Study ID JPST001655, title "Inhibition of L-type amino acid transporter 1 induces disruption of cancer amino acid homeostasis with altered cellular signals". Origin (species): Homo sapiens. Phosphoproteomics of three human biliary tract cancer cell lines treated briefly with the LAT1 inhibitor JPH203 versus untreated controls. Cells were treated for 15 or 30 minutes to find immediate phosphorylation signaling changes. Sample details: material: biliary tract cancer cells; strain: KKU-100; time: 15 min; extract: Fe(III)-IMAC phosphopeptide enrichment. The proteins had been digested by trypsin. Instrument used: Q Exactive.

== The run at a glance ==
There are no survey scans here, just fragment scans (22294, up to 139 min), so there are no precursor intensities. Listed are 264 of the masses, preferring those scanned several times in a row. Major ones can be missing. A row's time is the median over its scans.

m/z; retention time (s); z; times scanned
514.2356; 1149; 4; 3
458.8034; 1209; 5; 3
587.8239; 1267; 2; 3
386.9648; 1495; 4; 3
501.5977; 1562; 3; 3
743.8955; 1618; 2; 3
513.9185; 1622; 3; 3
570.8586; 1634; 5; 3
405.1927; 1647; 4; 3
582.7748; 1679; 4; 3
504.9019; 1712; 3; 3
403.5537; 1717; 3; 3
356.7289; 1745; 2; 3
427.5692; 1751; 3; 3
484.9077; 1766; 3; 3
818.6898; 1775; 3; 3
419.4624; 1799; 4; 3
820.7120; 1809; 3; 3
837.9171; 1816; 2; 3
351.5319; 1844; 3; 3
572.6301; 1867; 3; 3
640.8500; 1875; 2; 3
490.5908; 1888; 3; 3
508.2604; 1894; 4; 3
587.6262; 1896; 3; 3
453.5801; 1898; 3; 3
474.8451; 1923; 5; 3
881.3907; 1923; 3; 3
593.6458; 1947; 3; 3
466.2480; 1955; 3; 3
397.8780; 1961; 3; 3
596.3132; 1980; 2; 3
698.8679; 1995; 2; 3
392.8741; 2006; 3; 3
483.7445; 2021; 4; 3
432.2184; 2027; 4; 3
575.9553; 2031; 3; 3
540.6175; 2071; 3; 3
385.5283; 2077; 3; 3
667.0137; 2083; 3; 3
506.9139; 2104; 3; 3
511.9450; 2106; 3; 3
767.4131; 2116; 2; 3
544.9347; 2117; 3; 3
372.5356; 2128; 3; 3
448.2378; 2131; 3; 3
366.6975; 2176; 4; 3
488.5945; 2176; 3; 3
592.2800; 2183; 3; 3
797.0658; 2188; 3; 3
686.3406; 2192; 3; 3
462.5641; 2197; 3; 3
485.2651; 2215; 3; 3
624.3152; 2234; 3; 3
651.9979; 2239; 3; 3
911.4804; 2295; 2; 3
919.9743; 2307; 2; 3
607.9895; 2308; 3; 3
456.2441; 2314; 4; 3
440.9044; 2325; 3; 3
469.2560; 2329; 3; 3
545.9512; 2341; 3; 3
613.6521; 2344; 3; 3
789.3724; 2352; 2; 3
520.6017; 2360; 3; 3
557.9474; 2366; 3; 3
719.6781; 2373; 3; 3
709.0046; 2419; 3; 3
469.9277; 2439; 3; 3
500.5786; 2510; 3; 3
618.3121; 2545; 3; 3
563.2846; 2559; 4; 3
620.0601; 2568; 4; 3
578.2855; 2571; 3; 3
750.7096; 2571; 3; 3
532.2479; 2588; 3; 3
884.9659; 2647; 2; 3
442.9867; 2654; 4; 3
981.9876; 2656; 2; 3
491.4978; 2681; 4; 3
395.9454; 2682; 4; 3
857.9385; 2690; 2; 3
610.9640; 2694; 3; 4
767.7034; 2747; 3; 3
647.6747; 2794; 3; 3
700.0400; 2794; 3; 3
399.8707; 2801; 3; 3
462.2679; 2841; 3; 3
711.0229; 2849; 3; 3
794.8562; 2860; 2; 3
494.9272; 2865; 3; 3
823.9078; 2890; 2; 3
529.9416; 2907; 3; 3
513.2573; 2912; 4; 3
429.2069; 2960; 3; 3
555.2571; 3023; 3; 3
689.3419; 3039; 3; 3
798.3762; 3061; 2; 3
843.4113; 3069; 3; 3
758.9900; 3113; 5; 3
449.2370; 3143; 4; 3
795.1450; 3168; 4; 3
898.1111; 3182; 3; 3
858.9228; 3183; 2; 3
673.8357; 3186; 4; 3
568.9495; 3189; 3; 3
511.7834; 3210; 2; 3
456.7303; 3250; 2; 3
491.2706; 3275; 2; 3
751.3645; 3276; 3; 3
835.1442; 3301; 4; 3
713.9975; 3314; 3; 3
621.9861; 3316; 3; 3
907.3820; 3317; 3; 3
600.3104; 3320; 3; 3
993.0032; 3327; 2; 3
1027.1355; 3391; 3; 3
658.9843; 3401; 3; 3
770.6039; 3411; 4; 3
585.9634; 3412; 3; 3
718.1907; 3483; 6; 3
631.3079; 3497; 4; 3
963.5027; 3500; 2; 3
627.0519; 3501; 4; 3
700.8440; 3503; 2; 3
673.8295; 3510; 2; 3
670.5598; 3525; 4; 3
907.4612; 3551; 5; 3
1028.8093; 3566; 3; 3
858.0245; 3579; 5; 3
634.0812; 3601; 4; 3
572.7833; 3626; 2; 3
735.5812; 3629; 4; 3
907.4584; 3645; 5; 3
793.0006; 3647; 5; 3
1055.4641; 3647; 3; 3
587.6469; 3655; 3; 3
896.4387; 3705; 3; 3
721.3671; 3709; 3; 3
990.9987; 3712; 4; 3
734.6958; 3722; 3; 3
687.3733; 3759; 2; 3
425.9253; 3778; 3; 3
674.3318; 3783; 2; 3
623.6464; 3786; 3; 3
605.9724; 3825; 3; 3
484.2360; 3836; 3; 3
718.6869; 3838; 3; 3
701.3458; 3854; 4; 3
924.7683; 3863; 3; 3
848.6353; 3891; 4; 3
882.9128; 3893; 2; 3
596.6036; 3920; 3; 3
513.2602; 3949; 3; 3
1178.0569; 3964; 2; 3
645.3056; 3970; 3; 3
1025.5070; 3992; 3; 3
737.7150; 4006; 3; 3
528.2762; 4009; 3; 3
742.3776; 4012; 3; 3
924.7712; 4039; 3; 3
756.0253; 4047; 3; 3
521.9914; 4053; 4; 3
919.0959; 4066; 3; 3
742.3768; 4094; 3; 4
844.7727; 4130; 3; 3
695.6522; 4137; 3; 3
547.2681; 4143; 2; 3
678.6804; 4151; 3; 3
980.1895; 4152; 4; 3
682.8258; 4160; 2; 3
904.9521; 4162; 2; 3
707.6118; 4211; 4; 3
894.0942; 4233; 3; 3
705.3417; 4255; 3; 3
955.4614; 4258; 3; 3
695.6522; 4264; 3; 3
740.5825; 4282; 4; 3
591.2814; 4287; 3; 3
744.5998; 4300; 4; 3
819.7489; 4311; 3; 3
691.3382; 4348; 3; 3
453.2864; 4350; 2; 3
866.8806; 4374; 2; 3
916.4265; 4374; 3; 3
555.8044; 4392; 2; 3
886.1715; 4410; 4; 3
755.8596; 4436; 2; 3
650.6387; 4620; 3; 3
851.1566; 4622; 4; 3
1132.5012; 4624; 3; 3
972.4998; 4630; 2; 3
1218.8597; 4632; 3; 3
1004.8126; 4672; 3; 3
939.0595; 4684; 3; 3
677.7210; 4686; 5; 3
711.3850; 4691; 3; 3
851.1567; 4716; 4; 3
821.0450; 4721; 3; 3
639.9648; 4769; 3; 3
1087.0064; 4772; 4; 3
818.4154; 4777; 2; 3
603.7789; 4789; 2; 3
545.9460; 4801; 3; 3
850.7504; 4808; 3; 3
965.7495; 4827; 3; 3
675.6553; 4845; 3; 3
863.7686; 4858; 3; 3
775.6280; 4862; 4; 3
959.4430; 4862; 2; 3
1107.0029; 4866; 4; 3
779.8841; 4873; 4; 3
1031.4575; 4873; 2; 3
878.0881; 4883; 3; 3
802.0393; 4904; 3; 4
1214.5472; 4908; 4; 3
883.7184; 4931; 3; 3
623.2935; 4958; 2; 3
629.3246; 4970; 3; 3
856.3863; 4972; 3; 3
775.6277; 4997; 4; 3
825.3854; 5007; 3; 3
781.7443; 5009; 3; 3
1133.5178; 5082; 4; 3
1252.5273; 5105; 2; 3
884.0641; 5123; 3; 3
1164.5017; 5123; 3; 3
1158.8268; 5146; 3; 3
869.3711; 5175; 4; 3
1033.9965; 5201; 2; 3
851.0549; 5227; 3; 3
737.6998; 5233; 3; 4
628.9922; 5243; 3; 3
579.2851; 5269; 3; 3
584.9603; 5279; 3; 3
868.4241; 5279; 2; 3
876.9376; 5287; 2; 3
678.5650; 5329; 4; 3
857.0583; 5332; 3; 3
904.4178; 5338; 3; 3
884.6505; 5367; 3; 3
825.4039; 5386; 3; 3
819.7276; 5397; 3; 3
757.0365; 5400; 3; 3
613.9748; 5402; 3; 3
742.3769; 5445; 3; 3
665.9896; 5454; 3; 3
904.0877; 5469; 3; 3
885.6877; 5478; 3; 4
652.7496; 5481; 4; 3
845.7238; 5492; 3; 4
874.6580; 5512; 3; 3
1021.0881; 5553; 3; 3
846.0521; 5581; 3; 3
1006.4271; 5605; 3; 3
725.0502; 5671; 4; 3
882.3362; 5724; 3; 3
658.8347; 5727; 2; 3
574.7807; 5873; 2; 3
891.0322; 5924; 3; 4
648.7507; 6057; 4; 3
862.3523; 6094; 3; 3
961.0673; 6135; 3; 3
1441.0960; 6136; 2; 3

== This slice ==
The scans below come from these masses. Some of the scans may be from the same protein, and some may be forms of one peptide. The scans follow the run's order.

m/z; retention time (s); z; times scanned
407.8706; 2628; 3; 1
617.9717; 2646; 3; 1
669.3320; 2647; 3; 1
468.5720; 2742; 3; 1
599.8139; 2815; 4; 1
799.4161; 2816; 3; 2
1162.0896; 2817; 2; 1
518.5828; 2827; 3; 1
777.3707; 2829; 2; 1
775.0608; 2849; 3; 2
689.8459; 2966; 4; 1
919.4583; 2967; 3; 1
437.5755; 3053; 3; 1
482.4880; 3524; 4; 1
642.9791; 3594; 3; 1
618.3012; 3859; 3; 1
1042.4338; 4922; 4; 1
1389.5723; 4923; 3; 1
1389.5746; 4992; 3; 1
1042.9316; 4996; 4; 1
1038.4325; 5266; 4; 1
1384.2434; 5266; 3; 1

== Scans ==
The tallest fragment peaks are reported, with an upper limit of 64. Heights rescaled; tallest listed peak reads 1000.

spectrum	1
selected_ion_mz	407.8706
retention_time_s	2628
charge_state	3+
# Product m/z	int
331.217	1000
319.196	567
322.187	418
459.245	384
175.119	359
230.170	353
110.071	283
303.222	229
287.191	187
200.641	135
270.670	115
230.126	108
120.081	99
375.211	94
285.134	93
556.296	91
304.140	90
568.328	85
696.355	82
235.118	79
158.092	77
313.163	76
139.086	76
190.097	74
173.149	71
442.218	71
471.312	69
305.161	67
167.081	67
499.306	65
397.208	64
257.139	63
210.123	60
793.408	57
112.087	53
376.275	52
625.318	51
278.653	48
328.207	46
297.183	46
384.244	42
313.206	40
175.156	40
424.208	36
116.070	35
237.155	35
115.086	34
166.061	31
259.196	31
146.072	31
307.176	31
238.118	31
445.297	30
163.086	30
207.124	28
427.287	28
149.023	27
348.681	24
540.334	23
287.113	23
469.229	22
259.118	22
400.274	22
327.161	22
Leading candidate: [+229.1629]-TPAS[+79.9663]PHFR
ID confidence: 0.99
Runners-up: none
Source protein: Isoform PML-5 of Protein PML (PML, P29590-2)
What each peak is:
ion	m/z
H immonium	110.071
R-NH3 immonium	112.087
F immonium	120.081
y1-NH3	158.092
y1	175.119
internal PH-CO	207.124
y3^2	230.126
cleaved tag	230.170
internal PH	235.118
internal HF-CO	257.139
y4^2	278.653
internal HF	285.134
a1	303.222
y2-NH3	305.161
y5-H3PO4^2	313.163
y2	322.187
b1	331.217
y6-H3PO4^2	348.681
precursor-H3PO4^3	375.211
y7-H3PO4^2	397.208
a2	400.274
y3-NH3	442.218
y3	459.245
a3	471.312
b3	499.306
y4	556.296
b4-H3PO4	568.328
y5-H3PO4	625.318
y6-H3PO4	696.355
y7-H3PO4	793.408

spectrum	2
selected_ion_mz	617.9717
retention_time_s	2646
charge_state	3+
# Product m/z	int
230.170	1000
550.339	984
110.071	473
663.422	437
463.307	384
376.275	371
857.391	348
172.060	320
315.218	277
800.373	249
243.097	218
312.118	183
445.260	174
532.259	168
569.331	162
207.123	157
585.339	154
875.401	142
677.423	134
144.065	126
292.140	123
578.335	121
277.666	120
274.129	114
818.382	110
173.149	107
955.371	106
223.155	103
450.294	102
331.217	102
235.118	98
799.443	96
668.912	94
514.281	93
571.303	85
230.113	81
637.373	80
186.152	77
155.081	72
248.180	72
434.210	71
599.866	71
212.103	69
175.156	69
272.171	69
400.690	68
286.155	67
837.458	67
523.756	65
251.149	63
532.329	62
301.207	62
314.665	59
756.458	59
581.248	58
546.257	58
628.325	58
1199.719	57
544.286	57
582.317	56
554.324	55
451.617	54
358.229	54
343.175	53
Leading candidate: [+229.1629]-TNS[+79.9663]GGGDGPHISSK[+229.1629]
ID confidence: 0.99
Runners-up: none
Source protein: RNA-binding protein 33 (RBM33, Q96EV2)
What each peak is:
ion	m/z
H immonium	110.071
internal GP	155.081
internal PH-CO	207.123
y2-H2O^2	223.155
cleaved tag	230.170
internal PH	235.118
internal HI	251.149
internal GPH	292.140
b1	331.217
y1	376.275
b2	445.260
y2	463.307
b3-H3PO4	514.281
y3-H2O	532.329
b10-H3PO4^2	546.257
y3	550.339
b4-H3PO4	571.303
b5-H3PO4	628.325
y4	663.422
b7-H3PO4	800.373
b8-H3PO4	857.391
b8	955.371

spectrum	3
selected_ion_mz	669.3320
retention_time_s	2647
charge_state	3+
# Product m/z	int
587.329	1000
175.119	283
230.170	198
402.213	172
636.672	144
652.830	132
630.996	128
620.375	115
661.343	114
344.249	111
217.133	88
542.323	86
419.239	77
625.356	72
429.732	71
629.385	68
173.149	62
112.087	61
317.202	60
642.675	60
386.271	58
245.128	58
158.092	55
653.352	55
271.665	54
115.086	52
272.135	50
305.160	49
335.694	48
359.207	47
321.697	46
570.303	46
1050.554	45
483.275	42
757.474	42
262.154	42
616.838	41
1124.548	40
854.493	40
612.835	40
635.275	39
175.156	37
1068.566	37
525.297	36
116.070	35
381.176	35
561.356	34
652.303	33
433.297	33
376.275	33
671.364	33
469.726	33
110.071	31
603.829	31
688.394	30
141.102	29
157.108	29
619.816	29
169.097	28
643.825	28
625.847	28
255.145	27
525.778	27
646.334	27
Leading candidate: [+229.1629]-RSS[+79.9663]QPPADRDPAPFR
ID confidence: 0.65
Runners-up: [+229.1629]-RS[+79.9663]SQPPADRDPAPFR [0.35]
The peaks do not settle the modification site.
Source protein: Cleavage and polyadenylation specificity factor subunit 1 (CPSF1, Q10570)
What each peak is (first sequence):
ion	m/z
R-NH3 immonium	112.087
internal PA-CO	141.102
y1-H2O	157.108
y1-NH3	158.092
internal PA	169.097
y1	175.119
internal PF-CO	217.133
cleaved tag	230.170
internal PF	245.128
b3-H3PO4^2	271.665
internal DR	272.135
y2-NH3	305.160
b4-H3PO4^2	335.694
internal PPAD	381.176
b1	386.271
y3-NH3	402.213
y3	419.239
y7^2	429.732
b8-H3PO4^2	525.778
b3-H3PO4	542.323
y5-NH3	570.303
y5	587.329
b9-H3PO4^2	603.829
y11^2	619.816
precursor-H3PO4^3	636.672
internal PPADRD	652.303
b10-H3PO4^2	661.343
b8-H3PO4	1050.554
y10-NH3	1124.548

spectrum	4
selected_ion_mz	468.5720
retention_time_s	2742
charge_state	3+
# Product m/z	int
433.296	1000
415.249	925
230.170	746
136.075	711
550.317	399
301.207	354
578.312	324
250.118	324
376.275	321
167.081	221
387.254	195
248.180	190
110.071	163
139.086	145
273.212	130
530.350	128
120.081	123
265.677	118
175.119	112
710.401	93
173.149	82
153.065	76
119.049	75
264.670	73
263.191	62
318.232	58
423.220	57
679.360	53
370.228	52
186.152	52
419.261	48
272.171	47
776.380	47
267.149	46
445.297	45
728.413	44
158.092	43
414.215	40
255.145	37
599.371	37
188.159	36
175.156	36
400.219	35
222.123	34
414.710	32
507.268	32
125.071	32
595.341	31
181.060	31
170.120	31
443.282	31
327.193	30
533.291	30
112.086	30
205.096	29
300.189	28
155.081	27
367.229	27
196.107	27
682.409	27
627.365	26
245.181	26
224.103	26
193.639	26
Leading candidate: [+229.1629]-ANYES[+79.9663]PGK[+229.1629]
ID confidence: 0.99
Runners-up: none
Source protein: Mis18-binding protein 1 (MIS18BP1, Q6P0N0)
What each peak is:
ion	m/z
Y immonium	136.075
internal PG	155.081
cleaved tag	230.170
y3^2	265.677
a1	273.212
y4-H3PO4^2	300.189
b1	301.207
y1	376.275
a2	387.254
b2	415.249
y2	433.296
y3	530.350
a3	550.317
b3	578.312
y4-H3PO4	599.371
y5-H3PO4	728.413
b5-H3PO4	776.380

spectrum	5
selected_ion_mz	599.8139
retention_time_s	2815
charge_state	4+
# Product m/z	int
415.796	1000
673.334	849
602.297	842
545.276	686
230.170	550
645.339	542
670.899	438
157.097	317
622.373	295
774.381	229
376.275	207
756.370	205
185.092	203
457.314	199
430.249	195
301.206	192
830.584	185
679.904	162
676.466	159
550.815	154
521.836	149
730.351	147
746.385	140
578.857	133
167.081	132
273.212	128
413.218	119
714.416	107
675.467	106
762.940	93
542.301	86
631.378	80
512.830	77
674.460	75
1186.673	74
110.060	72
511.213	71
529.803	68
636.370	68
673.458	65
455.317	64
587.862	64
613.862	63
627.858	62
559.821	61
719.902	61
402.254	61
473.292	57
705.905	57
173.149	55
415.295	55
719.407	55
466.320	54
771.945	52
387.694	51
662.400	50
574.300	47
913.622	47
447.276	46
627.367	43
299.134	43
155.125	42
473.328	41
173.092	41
Leading candidate: [+229.1629]-AEDGATPSPSNET[+79.9663]PK[+229.1629]K[+229.1629]
ID confidence: 0.98
Runners-up: none
Source protein: Myristoylated alanine-rich C-kinase substrate (MARCKS, P29966)
What each peak is:
ion	m/z
internal PS-CO	157.097
internal PS-H2O	167.081
internal AT	173.092
internal PS	185.092
cleaved tag	230.170
a1	273.212
internal PSN	299.134
b1	301.206
y1	376.275
a2	402.254
y3^2	415.796
b2	430.249
internal PK[+229.1629]	455.317
y4-H3PO4^2	457.314
y5-H3PO4^2	521.836
b3	545.276
a4	574.300
y6-H3PO4^2	578.857
b4	602.297
y7-H3PO4^2	622.373
a5	645.339
y8-H3PO4^2	670.899
b5	673.334
y9-H3PO4^2	714.416
a6	746.385
b6-H2O	756.370
y10-H3PO4^2	762.940
b6	774.381
y3	830.584
y4-H3PO4	913.622

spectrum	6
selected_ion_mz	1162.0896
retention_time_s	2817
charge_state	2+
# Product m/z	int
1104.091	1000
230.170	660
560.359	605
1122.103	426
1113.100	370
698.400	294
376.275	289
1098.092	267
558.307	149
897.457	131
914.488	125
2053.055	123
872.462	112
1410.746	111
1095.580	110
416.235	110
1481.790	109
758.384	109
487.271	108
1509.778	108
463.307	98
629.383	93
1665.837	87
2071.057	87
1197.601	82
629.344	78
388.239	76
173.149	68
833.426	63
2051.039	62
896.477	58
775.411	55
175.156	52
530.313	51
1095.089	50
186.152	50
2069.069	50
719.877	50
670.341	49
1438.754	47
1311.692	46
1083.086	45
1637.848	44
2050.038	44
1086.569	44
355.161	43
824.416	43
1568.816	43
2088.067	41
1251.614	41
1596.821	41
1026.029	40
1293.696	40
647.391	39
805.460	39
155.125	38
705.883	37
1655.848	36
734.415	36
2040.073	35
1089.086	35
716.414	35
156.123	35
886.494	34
Leading candidate: [+229.1629]-GEAAAERPGEAAVASS[+79.9663]PSK[+229.1629]
ID confidence: 0.90
Runners-up: [+229.1629]-GEAAAERPGEAAVAS[+79.9663]SPSK[+229.1629] [0.10]
The peaks do not settle the modification site.
Source protein: Myristoylated alanine-rich C-kinase substrate (MARCKS, P29966)
What each peak is (first sequence):
ion	m/z
cleaved tag	230.170
internal PGEA	355.161
y1	376.275
a2	388.239
b2	416.235
y2	463.307
b3	487.271
a4	530.313
b4	558.307
y3	560.359
b5	629.344
y4-H3PO4	629.383
b12^2	670.341
y5-H3PO4	716.414
b13^2	719.877
y13-H3PO4^2	734.415
b6	758.384
b16-H3PO4^2	833.426
a7	886.494
b7-H2O	896.477
b7-NH3	897.457
b7	914.488
precursor-H3PO4^2	1113.100
b10	1197.601
b11-NH3	1251.614
y12-H3PO4	1311.692
a13	1410.746
b13	1438.754
a14	1481.790
b14	1509.778
a15	1568.816
b15	1596.821
b16-H3PO4	1665.837

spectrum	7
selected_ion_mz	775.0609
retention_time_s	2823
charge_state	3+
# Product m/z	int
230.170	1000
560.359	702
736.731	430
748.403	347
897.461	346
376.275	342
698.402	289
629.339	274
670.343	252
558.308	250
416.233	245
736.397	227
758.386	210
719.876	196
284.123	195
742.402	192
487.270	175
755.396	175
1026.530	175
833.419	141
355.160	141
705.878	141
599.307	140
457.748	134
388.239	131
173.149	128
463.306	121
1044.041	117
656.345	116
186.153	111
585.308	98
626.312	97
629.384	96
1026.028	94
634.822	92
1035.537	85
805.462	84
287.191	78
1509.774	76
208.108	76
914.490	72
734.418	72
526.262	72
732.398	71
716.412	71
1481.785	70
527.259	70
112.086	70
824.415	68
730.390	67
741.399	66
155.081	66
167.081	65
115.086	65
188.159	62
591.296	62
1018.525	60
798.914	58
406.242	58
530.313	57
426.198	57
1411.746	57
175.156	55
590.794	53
Same neutral mass as scan 6, in a different charge state and at about the same time. Recurring here: scan 6's b6, b7, b12^2, b13^2, b14, y1, y2 and y3.
Leading candidate: [+229.1629]-GEAAAERPGEAAVASS[+79.9663]PSK[+229.1629]
ID confidence: 0.98
Runners-up: none
Source protein: Myristoylated alanine-rich C-kinase substrate (MARCKS, P29966)
What each peak is:
ion	m/z
R-NH3 immonium	112.086
internal PG	155.081
cleaved tag	230.170
internal PGE	284.123
b1	287.191
internal PGEA	355.160
y1	376.275
a2	388.239
b2	416.233
internal PGEAA	426.198
b7^2	457.748
y2	463.306
b3	487.270
a4	530.313
b4	558.308
y3	560.359
b10-NH3^2	590.794
b10-NH3^2 iso1	591.296
b10^2	599.307
b11-NH3^2	626.312
b5	629.339
y4-H3PO4	629.384
b11^2	634.822
b12^2	670.343
y5-H3PO4	716.412
b13^2	719.876
a6	730.390
precursor-H3PO4^3	742.402
b14^2	755.396
b6	758.386
b15^2	798.914
b16-H3PO4^2	833.419
b7-NH3	897.461
b7	914.490
a14	1481.785
b14	1509.774

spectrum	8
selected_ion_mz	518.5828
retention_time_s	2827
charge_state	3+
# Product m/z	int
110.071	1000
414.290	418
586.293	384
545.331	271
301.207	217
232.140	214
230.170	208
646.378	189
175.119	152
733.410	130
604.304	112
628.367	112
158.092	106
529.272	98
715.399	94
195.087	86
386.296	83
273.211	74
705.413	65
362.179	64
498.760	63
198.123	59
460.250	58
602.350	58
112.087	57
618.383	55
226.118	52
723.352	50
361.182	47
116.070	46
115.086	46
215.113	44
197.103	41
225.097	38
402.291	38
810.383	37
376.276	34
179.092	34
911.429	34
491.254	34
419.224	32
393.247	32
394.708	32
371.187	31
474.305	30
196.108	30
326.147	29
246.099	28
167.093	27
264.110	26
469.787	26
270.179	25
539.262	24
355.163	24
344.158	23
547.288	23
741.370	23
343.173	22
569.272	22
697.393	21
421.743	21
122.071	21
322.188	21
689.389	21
Leading candidate: [+229.1629]-ALMTSHGS[+79.9663]VEGR
ID confidence: 0.98
Runners-up: none
Source protein: Protein ECT2 (ECT2, Q9H8V3)
What each peak is:
ion	m/z
H immonium	110.071
R-NH3 immonium	112.087
y1-NH3	158.092
internal HG-CO	167.093
y1	175.119
internal HG	195.087
internal SH-CO	197.103
y2-NH3	215.113
internal SH	225.097
cleaved tag	230.170
y2	232.140
a1	273.211
b1	301.207
internal TSH	326.147
y3-H2O	343.173
y3-NH3	344.158
y3	361.182
y7-H3PO4^2	362.179
a2	386.296
b2	414.290
y4	460.250
b8-H3PO4^2	498.760
y5-H3PO4	529.272
b3	545.331
y6-H3PO4	586.293
a4	618.383
b4-H2O	628.367
b4	646.378
a5	705.413
b5-H2O	715.399
y7-H3PO4	723.352
b5	733.410
y8-H3PO4	810.383
y9-H3PO4	911.429

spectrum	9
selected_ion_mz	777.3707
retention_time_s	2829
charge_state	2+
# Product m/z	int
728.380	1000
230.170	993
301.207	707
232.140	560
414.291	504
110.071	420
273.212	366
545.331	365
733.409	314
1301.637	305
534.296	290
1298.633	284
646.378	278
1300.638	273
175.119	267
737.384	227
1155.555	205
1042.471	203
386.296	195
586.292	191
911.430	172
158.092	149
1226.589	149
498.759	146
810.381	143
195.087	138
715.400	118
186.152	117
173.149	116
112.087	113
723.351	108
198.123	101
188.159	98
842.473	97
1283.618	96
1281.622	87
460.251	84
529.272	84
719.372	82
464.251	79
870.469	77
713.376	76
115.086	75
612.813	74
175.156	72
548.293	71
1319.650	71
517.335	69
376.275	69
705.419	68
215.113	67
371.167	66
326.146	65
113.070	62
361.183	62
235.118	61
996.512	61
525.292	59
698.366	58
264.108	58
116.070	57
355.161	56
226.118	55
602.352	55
Same neutral mass as scan 8, in a different charge state and at about the same time. Shared peaks include scan 8's b2, b3, b4, b5, y1, y2, y3 and y4.
Leading candidate: [+229.1629]-ALMTSHGS[+79.9663]VEGR
ID confidence: 0.99
Runners-up: none
Source protein: Protein ECT2 (ECT2, Q9H8V3)
What each peak is:
ion	m/z
H immonium	110.071
R-NH3 immonium	112.087
y1-NH3	158.092
y1	175.119
internal HG	195.087
y2-NH3	215.113
cleaved tag	230.170
y2	232.140
a1	273.212
b1	301.207
internal TSH	326.146
y3	361.183
a2	386.296
b2	414.291
y4	460.251
b7^2	464.251
b8-H3PO4^2	498.759
a3	517.335
y5-H3PO4	529.272
b3	545.331
b9-H3PO4^2	548.293
y6-H3PO4	586.292
b10-H3PO4^2	612.813
b4	646.378
a5	705.419
b5-H2O	715.400
y7-H3PO4	723.351
precursor-H3PO4^2	728.380
b5	733.409
y8-H3PO4	810.381
a6	842.473
b6	870.469
y9-H3PO4	911.430
b8-H3PO4	996.512
y10-H3PO4	1042.471
y11-H3PO4	1155.555

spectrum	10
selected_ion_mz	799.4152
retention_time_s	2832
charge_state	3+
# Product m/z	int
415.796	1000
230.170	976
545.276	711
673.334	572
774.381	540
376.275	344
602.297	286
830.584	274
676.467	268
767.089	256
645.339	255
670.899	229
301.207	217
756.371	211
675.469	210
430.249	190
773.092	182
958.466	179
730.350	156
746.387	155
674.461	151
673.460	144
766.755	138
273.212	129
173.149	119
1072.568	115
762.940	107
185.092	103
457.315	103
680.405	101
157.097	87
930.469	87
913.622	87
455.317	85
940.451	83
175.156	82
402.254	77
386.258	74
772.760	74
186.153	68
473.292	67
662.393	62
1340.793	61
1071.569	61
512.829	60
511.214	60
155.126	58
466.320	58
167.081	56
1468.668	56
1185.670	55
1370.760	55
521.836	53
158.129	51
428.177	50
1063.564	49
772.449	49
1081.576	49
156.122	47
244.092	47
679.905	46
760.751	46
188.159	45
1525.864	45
Same neutral mass as scan 5, at another charge and at about the same time. Shared peaks include scan 5's b2, b3, b4, b5, b6, y1, y3 and y3^2.
Leading candidate: [+229.1629]-AEDGATPSPSNET[+79.9663]PK[+229.1629]K[+229.1629]
ID confidence: 0.98
Runners-up: none
Source protein: Myristoylated alanine-rich C-kinase substrate (MARCKS, P29966)
What each peak is:
ion	m/z
internal PS-CO	157.097
internal PS-H2O	167.081
internal PS	185.092
cleaved tag	230.170
internal NE	244.092
a1	273.212
b1	301.207
y1	376.275
a2	402.254
y3^2	415.796
internal PSNE	428.177
b2	430.249
internal PK[+229.1629]	455.317
y4-H3PO4^2	457.315
y5-H3PO4^2	521.836
b3	545.276
b4	602.297
a5	645.339
y8-H3PO4^2	670.899
b5	673.334
a6	746.387
b6-H2O	756.371
y10-H3PO4^2	762.940
precursor-H3PO4^3	766.755
precursor-H3PO4^3 iso1	767.089
b6	774.381
y3	830.584
y4-H3PO4	913.622
a8	930.469
b8-H2O	940.451
b8	958.466
y8-H3PO4	1340.793
b13-H3PO4	1468.668

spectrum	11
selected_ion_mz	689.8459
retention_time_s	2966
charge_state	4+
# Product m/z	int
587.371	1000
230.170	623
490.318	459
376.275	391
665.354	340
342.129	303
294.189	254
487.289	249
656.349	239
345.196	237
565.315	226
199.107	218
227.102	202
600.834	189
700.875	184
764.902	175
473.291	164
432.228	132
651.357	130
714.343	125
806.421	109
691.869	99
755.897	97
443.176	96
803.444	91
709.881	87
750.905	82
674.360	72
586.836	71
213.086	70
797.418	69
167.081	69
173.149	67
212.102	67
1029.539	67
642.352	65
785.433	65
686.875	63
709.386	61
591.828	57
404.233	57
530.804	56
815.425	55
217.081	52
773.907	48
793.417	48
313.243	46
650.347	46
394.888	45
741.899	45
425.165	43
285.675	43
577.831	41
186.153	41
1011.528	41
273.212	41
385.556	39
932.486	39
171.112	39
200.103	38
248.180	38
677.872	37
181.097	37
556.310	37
Leading candidate: [+229.1629]-DSPSK[+229.1629]SS[+79.9663]AEAQTPEDTPNK[+229.1629]
ID confidence: 0.90
Runners-up: [+229.1629]-DSPSK[+229.1629]S[+79.9663]SAEAQTPEDTPNK[+229.1629] [0.05]
The peaks do not settle the modification site.
Source protein: Trans-Golgi network integral membrane protein 2 (TGOLN2, O43493)
What each peak is (first sequence):
ion	m/z
internal TP-CO	171.112
internal TP-H2O	181.097
internal TP	199.107
internal AQ	200.103
internal PN	212.102
internal DT	217.081
internal PE	227.102
cleaved tag	230.170
y3-NH3^2	285.675
y3^2	294.189
internal PED	342.129
b1	345.196
y1	376.275
a2	404.233
b2	432.228
internal TPED	443.176
y2-NH3	473.291
b5^2	487.289
y2	490.318
b6^2	530.804
b7-H3PO4^2	565.315
y3	587.371
b8-H3PO4^2	600.834
b10-H3PO4^2	700.875
b9^2	714.343
b11-H3PO4^2	764.902
y5-H2O	785.433
y5	803.444
b12-H3PO4^2	815.425
y6	932.486
y7-H2O	1011.528
y7	1029.539

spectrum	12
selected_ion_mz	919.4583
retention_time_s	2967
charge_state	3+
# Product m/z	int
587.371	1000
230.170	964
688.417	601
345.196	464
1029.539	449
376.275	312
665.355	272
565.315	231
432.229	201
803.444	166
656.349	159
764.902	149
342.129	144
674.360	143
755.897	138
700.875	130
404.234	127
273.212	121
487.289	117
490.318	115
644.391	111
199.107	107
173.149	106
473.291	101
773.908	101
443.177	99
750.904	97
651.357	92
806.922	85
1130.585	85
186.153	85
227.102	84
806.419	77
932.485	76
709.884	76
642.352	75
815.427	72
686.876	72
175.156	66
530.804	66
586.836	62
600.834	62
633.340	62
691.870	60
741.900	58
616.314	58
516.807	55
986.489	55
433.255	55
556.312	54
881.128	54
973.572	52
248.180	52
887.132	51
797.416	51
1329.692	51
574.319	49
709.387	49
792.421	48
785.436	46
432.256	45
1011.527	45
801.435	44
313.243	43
The same neutral mass as scan 11, in a different charge state and at about the same time. Recurring here: that scan's b5^2, b6^2, y1, y2, y3, y5, y6 and y7.
Leading candidate: [+229.1629]-DSPSK[+229.1629]SS[+79.9663]AEAQTPEDTPNK[+229.1629]
ID confidence: 0.90
Runners-up: [+229.1629]-DSPSK[+229.1629]S[+79.9663]SAEAQTPEDTPNK[+229.1629] [0.05]
The peaks do not settle the modification site.
Source protein: Trans-Golgi network integral membrane protein 2 (TGOLN2, O43493)
What each peak is (first sequence):
ion	m/z
internal TP	199.107
internal PE	227.102
cleaved tag	230.170
internal PED	342.129
b1	345.196
y1	376.275
a2	404.234
b2	432.229
internal TPED	443.177
y2-NH3	473.291
b5^2	487.289
y2	490.318
b6^2	530.804
b7-H3PO4^2	565.315
y3	587.371
b8-H3PO4^2	600.834
b4	616.314
y4	688.417
b10-H3PO4^2	700.875
b11-H3PO4^2	764.902
y5-H2O	785.436
y5	803.444
b12-H3PO4^2	815.427
y6	932.485
b5	973.572
y7-H2O	1011.527
y7	1029.539
y8	1130.585
y10	1329.692

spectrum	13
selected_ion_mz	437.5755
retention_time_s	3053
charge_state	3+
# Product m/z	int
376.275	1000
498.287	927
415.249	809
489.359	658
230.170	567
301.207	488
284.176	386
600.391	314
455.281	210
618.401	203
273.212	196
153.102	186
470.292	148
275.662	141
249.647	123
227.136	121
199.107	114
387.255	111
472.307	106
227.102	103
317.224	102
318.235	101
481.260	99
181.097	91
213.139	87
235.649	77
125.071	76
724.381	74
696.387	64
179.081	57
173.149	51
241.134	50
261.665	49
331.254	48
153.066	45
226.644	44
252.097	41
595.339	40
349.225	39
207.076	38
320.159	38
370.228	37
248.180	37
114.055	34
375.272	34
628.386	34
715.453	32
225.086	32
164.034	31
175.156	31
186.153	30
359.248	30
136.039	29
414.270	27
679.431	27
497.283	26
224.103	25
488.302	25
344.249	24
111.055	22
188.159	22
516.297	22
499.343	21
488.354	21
Leading candidate: [+229.1629]-ANT[+79.9663]PELK[+229.1629]
ID confidence: 0.99
Runners-up: none
Source protein: Protein ECT2 (ECT2, Q9H8V3)
What each peak is:
ion	m/z
internal PE-CO	199.107
internal PE	227.102
cleaved tag	230.170
a1	273.212
b1	301.207
y4-H2O^2	349.225
y1-NH3	359.248
y1	376.275
a2	387.255
b2	415.249
y2	489.359
b3-H3PO4	498.287
b4-H3PO4	595.339
y3-H2O	600.391
y3	618.401
y4	715.453
b5-H3PO4	724.381

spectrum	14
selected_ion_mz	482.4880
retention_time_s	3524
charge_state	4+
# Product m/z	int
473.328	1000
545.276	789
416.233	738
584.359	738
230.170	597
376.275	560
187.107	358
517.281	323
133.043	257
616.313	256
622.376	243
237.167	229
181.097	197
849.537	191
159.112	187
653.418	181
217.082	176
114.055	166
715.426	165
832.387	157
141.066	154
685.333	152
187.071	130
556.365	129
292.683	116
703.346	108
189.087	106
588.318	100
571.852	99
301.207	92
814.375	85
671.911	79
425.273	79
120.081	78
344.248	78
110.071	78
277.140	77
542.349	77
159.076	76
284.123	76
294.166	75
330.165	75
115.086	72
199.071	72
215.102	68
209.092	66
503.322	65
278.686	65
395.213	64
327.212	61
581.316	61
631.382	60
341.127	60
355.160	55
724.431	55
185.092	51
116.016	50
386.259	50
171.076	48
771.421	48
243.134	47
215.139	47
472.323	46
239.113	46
Leading candidate: [+229.1629]-ADEASELAC[+57.0215]PT[+79.9663]PK[+229.1629]
ID confidence: 0.99
Runners-up: none
Source protein: Fatty acid synthase (FASN, P49327)
What each peak is:
ion	m/z
C(cam) immonium	133.043
internal AS-H2O	141.066
internal AS	159.076
internal SE-CO	189.087
internal SE-H2O	199.071
internal EL-CO	215.139
internal SE	217.082
cleaved tag	230.170
y2^2	237.167
internal EL	243.134
y3-H3PO4^2	278.686
b1	301.207
y4-H3PO4^2	327.212
internal SEL	330.165
y1	376.275
b2	416.233
y2	473.328
a3	517.281
b3	545.276
y3-H3PO4	556.365
a4	588.318
b4	616.313
y4-H3PO4	653.418
b5-H2O	685.333
b5	703.346
b6-H2O	814.375
b6	832.387

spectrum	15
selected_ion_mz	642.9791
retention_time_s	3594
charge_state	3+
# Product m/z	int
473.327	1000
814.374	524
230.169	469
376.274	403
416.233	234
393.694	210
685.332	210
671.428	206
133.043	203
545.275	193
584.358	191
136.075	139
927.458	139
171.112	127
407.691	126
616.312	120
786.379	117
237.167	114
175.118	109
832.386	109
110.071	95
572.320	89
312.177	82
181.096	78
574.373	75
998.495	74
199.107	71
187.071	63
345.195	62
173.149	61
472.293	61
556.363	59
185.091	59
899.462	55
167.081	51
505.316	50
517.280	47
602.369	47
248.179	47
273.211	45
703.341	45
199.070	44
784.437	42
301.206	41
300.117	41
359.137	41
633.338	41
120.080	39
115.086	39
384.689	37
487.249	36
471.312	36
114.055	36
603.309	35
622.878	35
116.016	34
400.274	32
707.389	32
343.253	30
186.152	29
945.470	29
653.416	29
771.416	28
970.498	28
The same neutral mass as scan 14, in a different charge state. A modification may sit on another residue here, which would move the fragments between the two sites. The peaks in common include scan 14's b1, b2, b3, b4, y1, y2 and y2^2.
Leading candidate: [+229.1629]-ADEAS[+79.9663]ELAC[+57.0215]PTPK[+229.1629]
ID confidence: 0.99
Runners-up: none
Source protein: Fatty acid synthase (FASN, P49327)
What each peak is:
ion	m/z
C(cam) immonium	133.043
internal PT-CO	171.112
internal PT-H2O	181.096
internal PT	199.107
cleaved tag	230.169
y2^2	237.167
a1	273.211
b1	301.206
internal C[+57.0215]PT	359.137
y1	376.274
b2	416.233
y2	473.327
a3	517.280
b3	545.275
y3-H2O	556.363
y3	574.373
b4	616.312
y4-H2O	653.416
y4	671.428
b5-H3PO4	685.332
b6-H3PO4	814.374
b7-H3PO4	927.458
b8-H3PO4	998.495

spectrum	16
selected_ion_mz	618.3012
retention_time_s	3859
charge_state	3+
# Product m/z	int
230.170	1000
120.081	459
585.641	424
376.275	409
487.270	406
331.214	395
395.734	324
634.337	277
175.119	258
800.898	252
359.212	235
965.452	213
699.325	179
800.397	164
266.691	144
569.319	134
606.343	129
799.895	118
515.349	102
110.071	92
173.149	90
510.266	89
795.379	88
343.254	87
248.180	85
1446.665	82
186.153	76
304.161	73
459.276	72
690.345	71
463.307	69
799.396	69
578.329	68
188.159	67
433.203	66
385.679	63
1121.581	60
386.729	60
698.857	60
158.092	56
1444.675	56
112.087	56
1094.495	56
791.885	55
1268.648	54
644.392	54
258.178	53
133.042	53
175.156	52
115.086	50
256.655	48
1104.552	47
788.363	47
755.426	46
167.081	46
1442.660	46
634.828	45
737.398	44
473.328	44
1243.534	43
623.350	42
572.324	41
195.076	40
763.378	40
Leading candidate: [+229.1629]-EQFFS[+79.9663]DEERK[+229.1629]
ID confidence: 0.99
Runners-up: none
Source protein: Mis18-binding protein 1 (MIS18BP1, Q6P0N0)
What each peak is:
ion	m/z
R-NH3 immonium	112.087
F immonium	120.081
cleaved tag	230.170
y2-NH3^2	258.178
y2^2	266.691
y3^2	331.214
b1	359.212
y1	376.275
y4-H2O^2	386.729
y4^2	395.734
a2	459.276
b2	487.270
y2-NH3	515.349
precursor-H3PO4^3	585.641
a3	606.343
b3	634.337
y8-H3PO4^2	634.828
y3-NH3	644.392
y9-H3PO4^2	698.857
b6-H3PO4	965.452
b7-H3PO4	1094.495
y7-H3PO4	1121.581
y8-H3PO4	1268.648

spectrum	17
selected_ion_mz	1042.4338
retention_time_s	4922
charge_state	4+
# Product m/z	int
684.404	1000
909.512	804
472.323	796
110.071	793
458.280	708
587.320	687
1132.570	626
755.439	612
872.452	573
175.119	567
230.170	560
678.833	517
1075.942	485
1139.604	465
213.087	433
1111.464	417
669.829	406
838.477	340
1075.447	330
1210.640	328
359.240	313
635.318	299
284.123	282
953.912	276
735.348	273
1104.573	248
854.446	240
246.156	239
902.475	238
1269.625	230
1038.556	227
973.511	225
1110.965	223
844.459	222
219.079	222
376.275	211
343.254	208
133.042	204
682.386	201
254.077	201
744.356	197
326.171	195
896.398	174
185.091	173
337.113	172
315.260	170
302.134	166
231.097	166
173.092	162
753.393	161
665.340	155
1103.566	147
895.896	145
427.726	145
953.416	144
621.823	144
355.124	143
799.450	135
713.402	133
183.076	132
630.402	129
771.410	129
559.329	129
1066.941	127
Leading candidate: [+229.1629]-IDEPSTPYHSMMGDDEDAC[+57.0215]SDTEAT[+79.9663]EAM[+15.9949]APDILAR
ID confidence: 0.40
Runners-up: [+229.1629]-IDEPSTPYHSMMGDDEDAC[+57.0215]SDT[+79.9663]EATEAM[+15.9949]APDILAR [0.30]; [+229.1629]-IDEPSTPYHSMMGDDEDAC[+57.0215]S[+79.9663]DTEATEAM[+15.9949]APDILAR [0.25]
The peaks do not settle the modification site.
Source protein: Protein phosphatase inhibitor 2 (PPP1R2, P41236)
What each peak is (first sequence):
ion	m/z
H immonium	110.071
C(cam) immonium	133.042
y1	175.119
internal PS	185.091
internal PD	213.087
internal SM	219.079
cleaved tag	230.170
internal TE	231.097
y2	246.156
internal APD	284.123
internal TEA	302.134
a1	315.260
internal PDI	326.171
b1	343.254
y3	359.240
b2	458.280
y4	472.323
a3	559.329
b3	587.320
b9^2	635.318
b10-H2O^2	669.829
b10^2	678.833
y6	684.404
b11-H2O^2	735.348
b11^2	744.356
b5-H2O	753.393
y7	755.439
b5	771.410
y8-CH4SO	838.477
a6	844.459
b6-H2O	854.446
b6	872.452
b14^2	895.896
b14^2 iso1	896.398
y8	902.475
y9-CH4SO	909.512
b15^2	953.416
b15^2 iso1	953.912
y9	973.511
y10-CH4SO	1038.556
b17^2	1075.447
b17^2 iso1	1075.942
a8	1104.573
b18^2	1110.965
b18^2 iso1	1111.464
b8	1132.570
b9	1269.625

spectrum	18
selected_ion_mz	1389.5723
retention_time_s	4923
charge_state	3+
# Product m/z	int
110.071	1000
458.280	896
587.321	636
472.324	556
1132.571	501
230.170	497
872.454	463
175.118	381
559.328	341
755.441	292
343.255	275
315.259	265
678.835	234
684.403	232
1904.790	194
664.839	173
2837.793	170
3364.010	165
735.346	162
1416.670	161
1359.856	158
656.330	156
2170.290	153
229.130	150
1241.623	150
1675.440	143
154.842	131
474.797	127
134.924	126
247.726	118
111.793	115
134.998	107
Leading candidate: [+229.1629]-IDEPSTPYHSM[+15.9949]MGDDEDAC[+57.0215]S[+79.9663]DTEATEAMAPDILAR
ID confidence: 0.25
Runners-up: [+229.1629]-IDEPSTPYHSMM[+15.9949]GDDEDAC[+57.0215]S[+79.9663]DTEATEAMAPDILAR [0.20]; [+229.1629]-IDEPSTPYHSM[+15.9949]MGDDEDAC[+57.0215]SDT[+79.9663]EATEAMAPDILAR [0.15]; [+229.1629]-IDEPSTPYHSM[+15.9949]MGDDEDAC[+57.0215]SDTEAT[+79.9663]EAMAPDILAR [0.10]
The peaks do not settle the modification site.
Source protein: Protein phosphatase inhibitor 2 (PPP1R2, P41236), if the peptide is right
What each peak is (first sequence):
ion	m/z
H immonium	110.071
y1	175.118
y2-NH3	229.130
cleaved tag	230.170
a1	315.259
b1	343.255
b2	458.280
y4	472.324
a3	559.328
b3	587.321
b10^2	678.835
y6	684.403
y7	755.441
b6	872.454
b8	1132.571
y12-NH3	1241.623

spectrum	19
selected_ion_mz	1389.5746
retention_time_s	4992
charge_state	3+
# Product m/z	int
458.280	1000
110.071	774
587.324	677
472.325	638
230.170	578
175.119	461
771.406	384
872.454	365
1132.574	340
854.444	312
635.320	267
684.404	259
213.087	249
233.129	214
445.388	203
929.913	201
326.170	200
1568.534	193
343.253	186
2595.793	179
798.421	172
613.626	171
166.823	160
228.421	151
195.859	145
Leading candidate: [+229.1629]-IDEPSTPYHS[+79.9663]MMGDDEDAC[+57.0215]SDTEATEAM[+15.9949]APDILAR
ID confidence: 0.20
Runners-up: [+229.1629]-IDEPSTPYHSM[+15.9949]MGDDEDAC[+57.0215]S[+79.9663]DTEATEAMAPDILAR [0.15]; [+229.1629]-IDEPSTPYHS[+79.9663]MM[+15.9949]GDDEDAC[+57.0215]SDTEATEAMAPDILAR [0.15]; [+229.1629]-IDEPSTPYHSM[+15.9949]MGDDEDAC[+57.0215]SDTEAT[+79.9663]EAMAPDILAR [0.15]
The peaks do not settle the modification site.
Source protein: Protein phosphatase inhibitor 2 (PPP1R2, P41236), if the peptide is right
What each peak is (first sequence):
ion	m/z
H immonium	110.071
y1	175.119
internal PD	213.087
cleaved tag	230.170
internal PDI	326.170
b1	343.253
b2	458.280
y4	472.325
b3	587.324
b9^2	635.320
y6	684.404
b5	771.406
b6-H2O	854.444
b6	872.454
b8	1132.574

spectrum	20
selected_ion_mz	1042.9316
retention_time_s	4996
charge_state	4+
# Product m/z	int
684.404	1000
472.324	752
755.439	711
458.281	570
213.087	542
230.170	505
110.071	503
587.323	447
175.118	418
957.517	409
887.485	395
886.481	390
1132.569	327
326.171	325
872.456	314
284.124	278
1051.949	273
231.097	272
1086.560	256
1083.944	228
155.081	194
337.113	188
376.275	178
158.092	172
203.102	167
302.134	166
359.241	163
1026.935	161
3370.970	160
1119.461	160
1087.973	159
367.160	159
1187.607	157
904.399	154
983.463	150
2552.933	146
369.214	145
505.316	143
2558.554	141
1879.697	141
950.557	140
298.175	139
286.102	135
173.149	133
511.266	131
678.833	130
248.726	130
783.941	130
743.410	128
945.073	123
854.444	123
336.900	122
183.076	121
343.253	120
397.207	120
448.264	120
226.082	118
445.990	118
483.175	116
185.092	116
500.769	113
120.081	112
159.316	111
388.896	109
Leading candidate: [+229.1629]-IDEPSTPYHSM[+15.9949]MGDDEDAC[+57.0215]S[+79.9663]DTEATEAMAPDILAR as its M+2 isotope
ID confidence: 0.35
Runners-up: [+229.1629]-IDEPSTPYHSMM[+15.9949]GDDEDAC[+57.0215]S[+79.9663]DTEATEAMAPDILAR as its M+2 isotope [0.25]; [+229.1629]-IDEPSTPYHSM[+15.9949]MGDDEDAC[+57.0215]SDT[+79.9663]EATEAMAPDILAR as its M+2 isotope [0.20]; [+229.1629]-IDEPSTPYHS[+79.9663]M[+15.9949]MGDDEDAC[+57.0215]SDTEATEAMAPDILAR as its M+2 isotope [0.05]
The peaks do not settle the modification site.
Source protein: Protein phosphatase inhibitor 2 (PPP1R2, P41236)
What each peak is (first sequence):
ion	m/z
H immonium	110.071
y1-NH3	158.092
y1	175.118
internal PS	185.092
internal TE-CO	203.102
internal PD	213.087
cleaved tag	230.170
internal TE	231.097
internal APD	284.124
internal TEA	302.134
internal PDI	326.171
b1	343.253
y3	359.241
y7-H2O^2	369.214
internal APDI	397.207
b2	458.281
y4	472.324
b3	587.323
b10^2	678.833
y6	684.404
y7	755.439
b6-H2O	854.444
b6	872.456
y8	886.481
y8 iso1	887.485
y9	957.517
y10	1086.560
b8	1132.569
y11	1187.607

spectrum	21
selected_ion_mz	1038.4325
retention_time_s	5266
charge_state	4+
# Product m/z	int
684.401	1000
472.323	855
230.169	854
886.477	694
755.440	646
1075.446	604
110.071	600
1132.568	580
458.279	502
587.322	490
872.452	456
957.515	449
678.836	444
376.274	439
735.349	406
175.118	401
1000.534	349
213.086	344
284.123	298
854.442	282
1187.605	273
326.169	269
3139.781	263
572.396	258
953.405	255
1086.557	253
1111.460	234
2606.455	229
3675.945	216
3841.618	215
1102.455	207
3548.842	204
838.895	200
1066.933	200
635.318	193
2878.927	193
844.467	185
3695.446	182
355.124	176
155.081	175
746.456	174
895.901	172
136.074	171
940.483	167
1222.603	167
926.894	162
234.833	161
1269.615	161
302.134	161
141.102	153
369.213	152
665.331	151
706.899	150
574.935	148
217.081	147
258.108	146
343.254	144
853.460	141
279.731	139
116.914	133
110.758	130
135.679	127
Leading candidate: [+229.1629]-IDEPSTPYHSMMGDDEDAC[+57.0215]S[+79.9663]DTEATEAMAPDILAR
ID confidence: 0.55
Runners-up: [+229.1629]-IDEPSTPYHSMMGDDEDAC[+57.0215]SDT[+79.9663]EATEAMAPDILAR [0.40]
The peaks do not settle the modification site.
Source protein: Protein phosphatase inhibitor 2 (PPP1R2, P41236)
What each peak is (first sequence):
ion	m/z
H immonium	110.071
Y immonium	136.074
y1	175.118
internal PD	213.086
internal DT	217.081
cleaved tag	230.169
internal APD	284.123
internal TEA	302.134
internal PDI	326.169
b1	343.254
y7-H2O^2	369.213
b2	458.279
y4	472.323
b3	587.322
b9^2	635.318
b10^2	678.836
y6	684.401
b11-H2O^2	735.349
y7	755.440
b6-H2O	854.442
b6	872.452
y8	886.477
b14^2	895.901
y9-NH3	940.483
b15^2	953.405
y9	957.515
b17^2	1075.446
y10	1086.557
b8	1132.568
y11	1187.605

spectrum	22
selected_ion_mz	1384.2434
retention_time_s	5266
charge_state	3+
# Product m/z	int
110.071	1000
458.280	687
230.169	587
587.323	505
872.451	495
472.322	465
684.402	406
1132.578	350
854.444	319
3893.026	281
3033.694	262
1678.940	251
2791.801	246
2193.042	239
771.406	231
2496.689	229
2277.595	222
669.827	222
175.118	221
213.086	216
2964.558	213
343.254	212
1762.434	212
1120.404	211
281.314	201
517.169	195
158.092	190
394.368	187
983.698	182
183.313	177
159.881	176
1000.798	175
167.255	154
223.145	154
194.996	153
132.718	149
Leading candidate: [+229.1629]-IDEPSTPYHS[+79.9663]MMGDDEDAC[+57.0215]SDTEATEAMAPDILAR
ID confidence: 0.80
Runners-up: none
Source protein: Protein phosphatase inhibitor 2 (PPP1R2, P41236), if the peptide is right
What each peak is:
ion	m/z
H immonium	110.071
y1-NH3	158.092
y1	175.118
internal PD	213.086
cleaved tag	230.169
b1	343.254
b2	458.280
y4	472.322
b3	587.323
b10-H3PO4^2	669.827
y6	684.402
b5	771.406
b6-H2O	854.444
b6	872.451
b8	1132.578

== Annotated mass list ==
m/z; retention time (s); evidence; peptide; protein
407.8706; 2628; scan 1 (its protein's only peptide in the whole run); [+229.1629]-TPAS[+79.9663]PHFR; PML (rests on one peptide)
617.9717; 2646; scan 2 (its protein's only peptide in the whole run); [+229.1629]-TNS[+79.9663]GGGDGPHISSK[+229.1629]; RBM33 (rests on one peptide)
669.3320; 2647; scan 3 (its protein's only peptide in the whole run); [+229.1629]-RSS[+79.9663]QPPADRDPAPFR (site uncertain); CPSF1 (rests on one peptide)
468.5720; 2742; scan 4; [+229.1629]-ANYES[+79.9663]PGK[+229.1629]; MIS18BP1
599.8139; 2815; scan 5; [+229.1629]-AEDGATPSPSNET[+79.9663]PK[+229.1629]K[+229.1629]; MARCKS
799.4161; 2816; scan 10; [+229.1629]-AEDGATPSPSNET[+79.9663]PK[+229.1629]K[+229.1629]; MARCKS
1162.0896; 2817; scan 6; [+229.1629]-GEAAAERPGEAAVASS[+79.9663]PSK[+229.1629] (site uncertain); MARCKS
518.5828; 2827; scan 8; [+229.1629]-ALMTSHGS[+79.9663]VEGR; ECT2
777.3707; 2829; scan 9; [+229.1629]-ALMTSHGS[+79.9663]VEGR; ECT2
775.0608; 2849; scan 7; [+229.1629]-GEAAAERPGEAAVASS[+79.9663]PSK[+229.1629]; MARCKS
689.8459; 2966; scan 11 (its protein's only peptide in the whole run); [+229.1629]-DSPSK[+229.1629]SS[+79.9663]AEAQTPEDTPNK[+229.1629] (site uncertain); TGOLN2 (rests on one peptide)
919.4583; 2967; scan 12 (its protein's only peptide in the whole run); [+229.1629]-DSPSK[+229.1629]SS[+79.9663]AEAQTPEDTPNK[+229.1629] (site uncertain); TGOLN2 (rests on one peptide)
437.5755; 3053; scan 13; [+229.1629]-ANT[+79.9663]PELK[+229.1629]; ECT2
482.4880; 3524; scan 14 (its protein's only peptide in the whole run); [+229.1629]-ADEASELAC[+57.0215]PT[+79.9663]PK[+229.1629]; FASN (rests on one peptide)
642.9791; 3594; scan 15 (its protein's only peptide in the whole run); [+229.1629]-ADEAS[+79.9663]ELAC[+57.0215]PTPK[+229.1629]; FASN (rests on one peptide)
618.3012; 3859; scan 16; [+229.1629]-EQFFS[+79.9663]DEERK[+229.1629]; MIS18BP1
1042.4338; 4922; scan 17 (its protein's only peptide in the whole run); [+229.1629]-IDEPSTPYHSMMGDDEDAC[+57.0215]SDTEAT[+79.9663]EAM[+15.9949]APDILAR (site uncertain); PPP1R2 (rests on one peptide)
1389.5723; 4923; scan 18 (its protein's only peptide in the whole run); [+229.1629]-IDEPSTPYHSM[+15.9949]MGDDEDAC[+57.0215]S[+79.9663]DTEATEAMAPDILAR (only a guess); PPP1R2, if the peptide is right (rests on one peptide)
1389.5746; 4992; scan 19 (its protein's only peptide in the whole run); [+229.1629]-IDEPSTPYHS[+79.9663]MMGDDEDAC[+57.0215]SDTEATEAM[+15.9949]APDILAR (only a guess); PPP1R2, if the peptide is right (rests on one peptide)
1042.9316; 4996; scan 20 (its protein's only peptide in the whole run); [+229.1629]-IDEPSTPYHSM[+15.9949]MGDDEDAC[+57.0215]S[+79.9663]DTEATEAMAPDILAR as its M+2 isotope (site uncertain); PPP1R2 (rests on one peptide)
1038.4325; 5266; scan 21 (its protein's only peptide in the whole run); [+229.1629]-IDEPSTPYHSMMGDDEDAC[+57.0215]S[+79.9663]DTEATEAMAPDILAR (site uncertain); PPP1R2 (rests on one peptide)
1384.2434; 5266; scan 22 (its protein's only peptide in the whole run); [+229.1629]-IDEPSTPYHS[+79.9663]MMGDDEDAC[+57.0215]SDTEATEAMAPDILAR (uncertain); PPP1R2, if the peptide is right (rests on one peptide)

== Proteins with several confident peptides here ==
- Scans 4 and 16: 2 peptides of Mis18-binding protein 1 (MIS18BP1, Q6P0N0). These scans cover residues 106-113 and 630-639 of its 1132 residues.
- Scans 5, 6, 7 and 10: 2 peptides of Myristoylated alanine-rich C-kinase substrate (MARCKS, P29966). These scans cover residues 12-30 and 138-153 of its 332 residues.
- Scans 8, 9 and 13: 2 peptides of Protein ECT2 (ECT2, Q9H8V3). These scans cover residues 357-363 and 854-865 of its 914 residues.